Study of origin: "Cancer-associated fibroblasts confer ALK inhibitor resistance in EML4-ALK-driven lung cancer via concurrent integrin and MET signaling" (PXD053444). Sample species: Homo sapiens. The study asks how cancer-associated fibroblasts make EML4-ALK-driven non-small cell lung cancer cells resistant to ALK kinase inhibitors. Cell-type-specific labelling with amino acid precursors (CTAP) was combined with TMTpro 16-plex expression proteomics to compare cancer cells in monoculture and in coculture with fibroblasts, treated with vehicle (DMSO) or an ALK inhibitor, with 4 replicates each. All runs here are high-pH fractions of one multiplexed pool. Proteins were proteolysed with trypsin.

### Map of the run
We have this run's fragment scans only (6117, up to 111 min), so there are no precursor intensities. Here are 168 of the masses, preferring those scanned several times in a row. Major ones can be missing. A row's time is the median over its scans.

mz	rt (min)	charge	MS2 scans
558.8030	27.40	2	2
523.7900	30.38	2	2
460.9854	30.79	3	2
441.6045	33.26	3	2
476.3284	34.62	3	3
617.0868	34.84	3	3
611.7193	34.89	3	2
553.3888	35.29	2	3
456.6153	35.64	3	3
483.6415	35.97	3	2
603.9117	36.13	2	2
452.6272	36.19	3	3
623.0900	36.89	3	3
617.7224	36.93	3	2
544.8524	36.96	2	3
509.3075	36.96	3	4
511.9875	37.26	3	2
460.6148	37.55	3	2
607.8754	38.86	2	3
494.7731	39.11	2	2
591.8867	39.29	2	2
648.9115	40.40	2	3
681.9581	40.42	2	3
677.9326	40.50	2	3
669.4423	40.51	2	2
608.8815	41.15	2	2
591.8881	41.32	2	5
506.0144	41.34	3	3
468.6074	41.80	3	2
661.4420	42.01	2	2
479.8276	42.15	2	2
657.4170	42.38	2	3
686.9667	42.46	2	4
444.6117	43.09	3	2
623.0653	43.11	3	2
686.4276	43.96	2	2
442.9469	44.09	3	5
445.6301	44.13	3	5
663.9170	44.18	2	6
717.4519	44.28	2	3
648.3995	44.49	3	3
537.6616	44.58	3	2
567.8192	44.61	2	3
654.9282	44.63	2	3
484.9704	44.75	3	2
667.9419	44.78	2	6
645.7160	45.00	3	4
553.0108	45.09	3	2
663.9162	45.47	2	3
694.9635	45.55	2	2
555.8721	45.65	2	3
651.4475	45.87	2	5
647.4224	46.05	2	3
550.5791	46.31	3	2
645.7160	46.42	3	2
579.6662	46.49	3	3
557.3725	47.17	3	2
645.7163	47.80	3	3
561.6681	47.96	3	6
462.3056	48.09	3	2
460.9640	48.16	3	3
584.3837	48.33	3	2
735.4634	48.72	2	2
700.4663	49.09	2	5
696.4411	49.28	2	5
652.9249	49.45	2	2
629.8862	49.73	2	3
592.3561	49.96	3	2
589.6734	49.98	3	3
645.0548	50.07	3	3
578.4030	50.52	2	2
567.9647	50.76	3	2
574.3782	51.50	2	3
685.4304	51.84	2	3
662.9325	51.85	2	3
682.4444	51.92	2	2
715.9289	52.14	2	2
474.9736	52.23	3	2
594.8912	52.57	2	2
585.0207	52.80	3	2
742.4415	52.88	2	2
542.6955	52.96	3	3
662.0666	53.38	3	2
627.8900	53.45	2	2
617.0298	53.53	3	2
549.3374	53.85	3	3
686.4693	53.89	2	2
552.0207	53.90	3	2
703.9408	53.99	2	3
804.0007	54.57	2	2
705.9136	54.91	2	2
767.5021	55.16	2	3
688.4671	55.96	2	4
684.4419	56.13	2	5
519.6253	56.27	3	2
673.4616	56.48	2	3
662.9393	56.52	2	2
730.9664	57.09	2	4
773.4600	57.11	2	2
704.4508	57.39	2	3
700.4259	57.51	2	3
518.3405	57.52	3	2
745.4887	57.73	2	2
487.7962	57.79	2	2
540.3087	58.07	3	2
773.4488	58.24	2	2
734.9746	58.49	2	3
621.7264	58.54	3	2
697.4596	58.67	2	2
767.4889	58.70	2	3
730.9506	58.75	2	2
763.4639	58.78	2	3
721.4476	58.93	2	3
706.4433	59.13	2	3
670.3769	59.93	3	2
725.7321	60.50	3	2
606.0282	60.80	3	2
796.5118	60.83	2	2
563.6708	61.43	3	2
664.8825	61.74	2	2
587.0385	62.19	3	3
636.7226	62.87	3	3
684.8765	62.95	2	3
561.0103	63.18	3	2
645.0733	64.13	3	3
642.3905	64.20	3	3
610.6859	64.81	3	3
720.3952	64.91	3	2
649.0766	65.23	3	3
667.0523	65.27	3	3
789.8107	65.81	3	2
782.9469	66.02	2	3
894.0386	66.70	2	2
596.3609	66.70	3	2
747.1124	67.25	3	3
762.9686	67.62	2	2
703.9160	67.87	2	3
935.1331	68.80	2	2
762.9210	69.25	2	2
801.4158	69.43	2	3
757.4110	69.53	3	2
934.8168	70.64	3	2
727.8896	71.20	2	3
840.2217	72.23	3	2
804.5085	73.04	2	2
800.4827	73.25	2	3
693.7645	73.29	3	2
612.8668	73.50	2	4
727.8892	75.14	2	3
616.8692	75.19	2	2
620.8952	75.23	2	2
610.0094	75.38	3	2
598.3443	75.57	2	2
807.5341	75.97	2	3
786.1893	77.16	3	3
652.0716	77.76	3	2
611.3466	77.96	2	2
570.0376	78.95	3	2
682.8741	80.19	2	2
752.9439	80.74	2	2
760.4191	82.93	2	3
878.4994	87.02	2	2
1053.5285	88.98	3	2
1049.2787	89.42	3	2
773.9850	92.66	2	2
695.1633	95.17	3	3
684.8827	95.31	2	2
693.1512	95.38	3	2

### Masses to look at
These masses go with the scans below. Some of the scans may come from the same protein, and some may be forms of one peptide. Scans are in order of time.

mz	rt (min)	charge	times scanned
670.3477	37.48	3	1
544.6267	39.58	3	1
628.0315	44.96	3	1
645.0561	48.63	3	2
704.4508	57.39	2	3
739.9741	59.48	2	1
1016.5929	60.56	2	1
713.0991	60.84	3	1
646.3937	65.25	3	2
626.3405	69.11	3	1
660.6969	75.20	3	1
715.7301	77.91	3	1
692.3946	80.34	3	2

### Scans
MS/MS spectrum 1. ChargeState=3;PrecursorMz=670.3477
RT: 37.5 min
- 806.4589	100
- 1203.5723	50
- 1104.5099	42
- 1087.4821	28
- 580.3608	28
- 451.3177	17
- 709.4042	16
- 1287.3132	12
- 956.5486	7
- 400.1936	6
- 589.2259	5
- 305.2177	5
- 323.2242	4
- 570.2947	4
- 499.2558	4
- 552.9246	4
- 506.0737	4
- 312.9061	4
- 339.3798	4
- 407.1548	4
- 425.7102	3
Fragment ions: internal-RNE at 400.1936 | b3 at 407.1548 | y1 at 451.3177 | y2 at 580.3608 | b5-NH3 at 589.2259 | y3 at 709.4042 | y4 at 806.4589 | b9-NH3 at 1087.4821 | b9 at 1104.5099 | b10 at 1203.5723
Assignment: QDYQAVRNEVPEEK[+304.2071]
Probability correct: 90%

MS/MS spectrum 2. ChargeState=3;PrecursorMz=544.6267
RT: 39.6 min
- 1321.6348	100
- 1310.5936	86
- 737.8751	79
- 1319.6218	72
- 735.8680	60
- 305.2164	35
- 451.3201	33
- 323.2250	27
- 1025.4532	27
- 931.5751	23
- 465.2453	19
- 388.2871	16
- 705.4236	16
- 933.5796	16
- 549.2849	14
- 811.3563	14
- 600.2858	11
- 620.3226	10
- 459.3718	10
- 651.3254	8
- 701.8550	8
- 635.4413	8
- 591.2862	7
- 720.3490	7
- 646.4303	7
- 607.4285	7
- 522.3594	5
Fragment ions: whole tag at 305.2164 | y1 at 451.3201 | b1 at 465.2453 | b6^2 at 591.2862 | b2 at 651.3254 | y3-NH3 at 705.4236 | b3 at 811.3563 | b5 at 1025.4532
Assignment: [+304.2071]-C[+57.0215]WC[+57.0215]VDRK[+304.2071]
Probability correct: 98%

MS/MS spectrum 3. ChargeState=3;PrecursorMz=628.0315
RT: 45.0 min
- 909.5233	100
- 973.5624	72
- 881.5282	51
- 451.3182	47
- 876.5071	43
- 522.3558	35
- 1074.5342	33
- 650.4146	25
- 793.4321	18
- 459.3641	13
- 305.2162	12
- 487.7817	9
Fragment ions: whole tag at 305.2162 | y1 at 451.3182 | y2 at 522.3558 | y3 at 650.4146 | b3-NH3 at 793.4321 | y5 at 876.5071 | a4 at 881.5282 | b4 at 909.5233 | y6 at 973.5624
Assignment: [+304.2071]-RWYVPPEQAK[+304.2071]
Probability correct: 99%

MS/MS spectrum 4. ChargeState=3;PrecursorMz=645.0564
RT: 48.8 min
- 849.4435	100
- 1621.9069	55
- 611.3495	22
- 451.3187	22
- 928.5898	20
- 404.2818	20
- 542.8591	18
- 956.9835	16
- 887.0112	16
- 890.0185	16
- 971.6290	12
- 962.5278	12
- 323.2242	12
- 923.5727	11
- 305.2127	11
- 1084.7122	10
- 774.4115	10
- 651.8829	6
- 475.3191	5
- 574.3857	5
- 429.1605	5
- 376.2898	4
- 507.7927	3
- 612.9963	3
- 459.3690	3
Fragment ions: whole tag at 305.2127 | a1 at 376.2898 | b1 at 404.2818 | y1 at 451.3187 | b2 at 475.3191 | y7^2 at 542.8591 | b3 at 574.3857 | b5 at 849.4435 | b6 at 962.5278 | y6 at 971.6290 | y7 at 1084.7122
Assignment: [+304.2071]-VAVC[+57.0215]DIPPRGLK[+304.2071]
Probability correct: 99%

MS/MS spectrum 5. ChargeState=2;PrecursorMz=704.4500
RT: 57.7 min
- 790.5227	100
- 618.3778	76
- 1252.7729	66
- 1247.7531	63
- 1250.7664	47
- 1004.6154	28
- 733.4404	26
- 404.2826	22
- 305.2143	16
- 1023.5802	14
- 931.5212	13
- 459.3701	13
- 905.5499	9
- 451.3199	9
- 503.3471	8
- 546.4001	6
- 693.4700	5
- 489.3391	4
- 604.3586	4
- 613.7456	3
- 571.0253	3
Fragment ions: none
Assignment: unidentified

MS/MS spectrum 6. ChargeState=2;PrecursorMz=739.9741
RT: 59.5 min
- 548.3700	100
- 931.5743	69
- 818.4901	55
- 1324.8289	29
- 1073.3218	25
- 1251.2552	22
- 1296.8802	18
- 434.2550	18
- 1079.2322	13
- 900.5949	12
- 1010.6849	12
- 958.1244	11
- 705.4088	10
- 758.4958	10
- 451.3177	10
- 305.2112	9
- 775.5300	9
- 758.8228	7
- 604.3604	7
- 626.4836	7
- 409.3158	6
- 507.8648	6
Fragment ions: whole tag at 305.2112 | b1 at 434.2550 | y1 at 451.3177 | y2 at 548.3700 | b3 at 604.3604 | b4 at 705.4088 | b5 at 818.4901 | b6 at 931.5743
Assignment: [+304.2071]-ELGTLIPK[+304.2071]
Probability correct: 99%

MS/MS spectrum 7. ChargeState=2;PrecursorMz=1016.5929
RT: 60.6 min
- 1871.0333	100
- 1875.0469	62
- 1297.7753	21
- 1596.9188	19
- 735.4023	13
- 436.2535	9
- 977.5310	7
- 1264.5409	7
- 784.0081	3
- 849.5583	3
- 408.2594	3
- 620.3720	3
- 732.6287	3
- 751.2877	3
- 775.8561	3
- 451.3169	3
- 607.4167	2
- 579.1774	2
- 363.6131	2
Fragment ions: a1 at 408.2594 | b1 at 436.2535 | y1 at 451.3169 | y2 at 607.4167 | b3 at 620.3720 | b4 at 735.4023 | b6 at 977.5310 | y8 at 1297.7753 | y11 at 1596.9188
Assignment: [+304.2071]-MALDIEIATYRK[+304.2071]
Probability correct: 99%

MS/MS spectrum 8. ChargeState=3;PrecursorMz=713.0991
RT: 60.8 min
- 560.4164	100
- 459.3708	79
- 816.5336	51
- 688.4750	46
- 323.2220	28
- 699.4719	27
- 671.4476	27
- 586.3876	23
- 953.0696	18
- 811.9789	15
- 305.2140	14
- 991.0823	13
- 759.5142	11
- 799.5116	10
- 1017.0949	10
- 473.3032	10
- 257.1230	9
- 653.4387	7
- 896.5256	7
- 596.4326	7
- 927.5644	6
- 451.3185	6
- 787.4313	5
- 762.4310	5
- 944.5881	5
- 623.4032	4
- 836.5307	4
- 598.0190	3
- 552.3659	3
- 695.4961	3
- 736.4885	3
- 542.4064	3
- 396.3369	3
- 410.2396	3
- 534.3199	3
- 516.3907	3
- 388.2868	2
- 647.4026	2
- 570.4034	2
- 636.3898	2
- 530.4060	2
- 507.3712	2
Fragment ions: whole tag at 305.2140 | y1 at 451.3185 | b2 at 534.3199 | y2 at 552.3659 | y3 at 623.4032 | b3 at 647.4026 | y4 at 736.4885 | b4 at 762.4310
Assignment: [+304.2071]-TQLDEARGLLLATK[+304.2071]
Probability correct: 90%

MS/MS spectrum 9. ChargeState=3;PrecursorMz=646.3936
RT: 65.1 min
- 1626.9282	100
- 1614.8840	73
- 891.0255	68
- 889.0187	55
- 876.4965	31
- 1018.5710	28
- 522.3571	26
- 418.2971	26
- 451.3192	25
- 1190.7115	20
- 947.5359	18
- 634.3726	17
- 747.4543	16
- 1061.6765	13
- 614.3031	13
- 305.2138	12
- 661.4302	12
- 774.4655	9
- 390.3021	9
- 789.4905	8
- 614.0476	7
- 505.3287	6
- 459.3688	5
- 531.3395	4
Fragment ions: whole tag at 305.2138 | a1 at 390.3021 | b1 at 418.2971 | y1 at 451.3192 | b2 at 505.3287 | y2 at 522.3571 | y7^2 at 531.3395 | b3 at 634.3726 | y3-NH3 at 661.4302 | b4 at 747.4543 | y4-NH3 at 789.4905 | b5 at 876.4965 | b6 at 947.5359 | b7 at 1018.5710 | y7 at 1061.6765 | y8 at 1190.7115
Assignment: [+304.2071]-LSELEAALQRAK[+304.2071]
Probability correct: 99%

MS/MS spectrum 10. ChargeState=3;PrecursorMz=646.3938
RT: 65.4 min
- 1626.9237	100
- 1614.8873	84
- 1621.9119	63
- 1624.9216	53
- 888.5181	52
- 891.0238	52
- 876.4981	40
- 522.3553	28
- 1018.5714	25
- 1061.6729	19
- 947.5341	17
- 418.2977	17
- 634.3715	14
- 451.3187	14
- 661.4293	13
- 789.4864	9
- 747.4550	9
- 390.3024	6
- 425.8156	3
The same precursor as scan 9 and at about the same time. Recurring here: that scan's b3, b4, b5, b6, b7, y1, y2 and y7.
Fragment ions: a1 at 390.3024 | b1 at 418.2977 | y1 at 451.3187 | y2 at 522.3553 | b3 at 634.3715 | y3-NH3 at 661.4293 | b4 at 747.4550 | y4-NH3 at 789.4864 | b5 at 876.4981 | b6 at 947.5341 | b7 at 1018.5714 | y7 at 1061.6729
Assignment: [+304.2071]-LSELEAALQRAK[+304.2071]
Probability correct: 99%

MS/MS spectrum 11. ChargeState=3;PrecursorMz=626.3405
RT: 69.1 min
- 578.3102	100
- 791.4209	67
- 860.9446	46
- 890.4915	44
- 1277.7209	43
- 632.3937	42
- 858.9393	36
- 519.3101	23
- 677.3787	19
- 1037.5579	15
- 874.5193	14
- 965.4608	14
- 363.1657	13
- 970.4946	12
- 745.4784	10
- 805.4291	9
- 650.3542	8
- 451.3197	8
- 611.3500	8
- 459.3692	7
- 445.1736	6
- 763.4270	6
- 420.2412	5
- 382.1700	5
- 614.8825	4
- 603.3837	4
Fragment ions: b1 at 420.2412 | y1 at 451.3197 | b3 at 578.3102 | y9^2 at 650.3542 | b4 at 677.3787 | a5 at 763.4270 | b5 at 791.4209
Assignment: [+304.2071]-DSAVNAIC[+57.0215]YGAK[+304.2071]
Probability correct: 90%

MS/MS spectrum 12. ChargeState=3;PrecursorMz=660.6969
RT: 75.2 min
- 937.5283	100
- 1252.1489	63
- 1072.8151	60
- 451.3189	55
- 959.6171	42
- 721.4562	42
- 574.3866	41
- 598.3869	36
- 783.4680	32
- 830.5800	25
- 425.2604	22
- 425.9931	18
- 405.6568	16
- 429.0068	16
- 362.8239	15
Fragment ions: y1 at 451.3189 | b3 at 574.3866 | y2 at 598.3869 | b4 at 721.4562 | y4 at 783.4680 | b6 at 937.5283
Assignment: [+304.2071]-LGVFSEMEANFK[+304.2071]
Probability correct: 99%

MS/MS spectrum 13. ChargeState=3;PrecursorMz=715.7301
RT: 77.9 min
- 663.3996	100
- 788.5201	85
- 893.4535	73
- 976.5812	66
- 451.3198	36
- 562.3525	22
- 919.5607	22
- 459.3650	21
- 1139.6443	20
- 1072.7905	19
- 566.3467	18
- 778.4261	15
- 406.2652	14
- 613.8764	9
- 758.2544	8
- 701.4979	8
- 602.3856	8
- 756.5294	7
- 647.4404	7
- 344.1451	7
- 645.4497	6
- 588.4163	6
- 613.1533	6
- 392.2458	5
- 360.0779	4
Fragment ions: internal-IDD at 344.1451 | b1 at 392.2458 | y1 at 451.3198 | b3 at 562.3525 | y2 at 566.3467 | y3 at 663.3996 | y4 at 778.4261 | b5 at 788.5201 | y5 at 893.4535 | b6 at 919.5607 | b7 at 976.5812 | b8 at 1139.6443
Assignment: [+304.2071]-SLGIIMGYIDDPDK[+304.2071]
Probability correct: 99%

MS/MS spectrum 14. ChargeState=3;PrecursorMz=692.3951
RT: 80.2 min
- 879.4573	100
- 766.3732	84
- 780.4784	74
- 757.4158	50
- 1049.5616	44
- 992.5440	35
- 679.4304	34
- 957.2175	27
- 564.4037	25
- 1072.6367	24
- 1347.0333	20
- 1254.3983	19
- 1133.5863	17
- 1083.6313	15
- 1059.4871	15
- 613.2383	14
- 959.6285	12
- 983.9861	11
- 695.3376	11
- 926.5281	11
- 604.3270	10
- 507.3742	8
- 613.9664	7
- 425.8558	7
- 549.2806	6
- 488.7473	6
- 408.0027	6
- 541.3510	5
Fragment ions: y2 at 564.4037 | y3 at 679.4304 | b3 at 695.3376 | b4 at 766.3732 | y4 at 780.4784 | b5 at 879.4573 | b6 at 992.5440 | b7 at 1049.5616 | y7 at 1083.6313
Assignment: [+304.2071]-TEC[+57.0215]ALLGFVTDLK[+304.2071]
Probability correct: 99%

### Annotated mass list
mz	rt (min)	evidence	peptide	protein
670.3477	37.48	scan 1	QDYQAVRNEVPEEK[+304.2071]	ATP2B4
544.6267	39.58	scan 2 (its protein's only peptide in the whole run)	[+304.2071]-C[+57.0215]WC[+57.0215]VDRK[+304.2071]	IGFBP4 (rests on one peptide)
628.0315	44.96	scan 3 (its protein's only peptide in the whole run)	[+304.2071]-RWYVPPEQAK[+304.2071]	AGFG1 (rests on one peptide)
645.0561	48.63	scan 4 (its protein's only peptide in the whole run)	[+304.2071]-VAVC[+57.0215]DIPPRGLK[+304.2071]	TUBB3 (or a close relative) (rests on one peptide)
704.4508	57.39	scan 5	unassigned	-
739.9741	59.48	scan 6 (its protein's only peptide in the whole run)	[+304.2071]-ELGTLIPK[+304.2071]	TFE3 (or a close relative) (rests on one peptide)
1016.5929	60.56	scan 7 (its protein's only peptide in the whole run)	[+304.2071]-MALDIEIATYRK[+304.2071]	VIM (or a close relative) (rests on one peptide)
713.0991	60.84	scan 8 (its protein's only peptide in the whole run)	[+304.2071]-TQLDEARGLLLATK[+304.2071]	RNF40 (rests on one peptide)
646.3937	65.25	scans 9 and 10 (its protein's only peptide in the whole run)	[+304.2071]-LSELEAALQRAK[+304.2071]	KRT8 (or a close relative) (rests on one peptide)
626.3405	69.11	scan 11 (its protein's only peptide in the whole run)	[+304.2071]-DSAVNAIC[+57.0215]YGAK[+304.2071]	DKC1 (rests on one peptide)
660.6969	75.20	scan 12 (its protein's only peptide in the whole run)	[+304.2071]-LGVFSEMEANFK[+304.2071]	FIBP (rests on one peptide)
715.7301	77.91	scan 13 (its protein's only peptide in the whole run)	[+304.2071]-SLGIIMGYIDDPDK[+304.2071]	RELCH (rests on one peptide)
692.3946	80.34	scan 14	[+304.2071]-TEC[+57.0215]ALLGFVTDLK[+304.2071]	ATP2B4

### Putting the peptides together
- Scans 1 and 14: 2 peptides of Plasma membrane calcium-transporting ATPase 4 (ATP2B4, P23634). These scans cover residues 535-561 of its 1241 residues.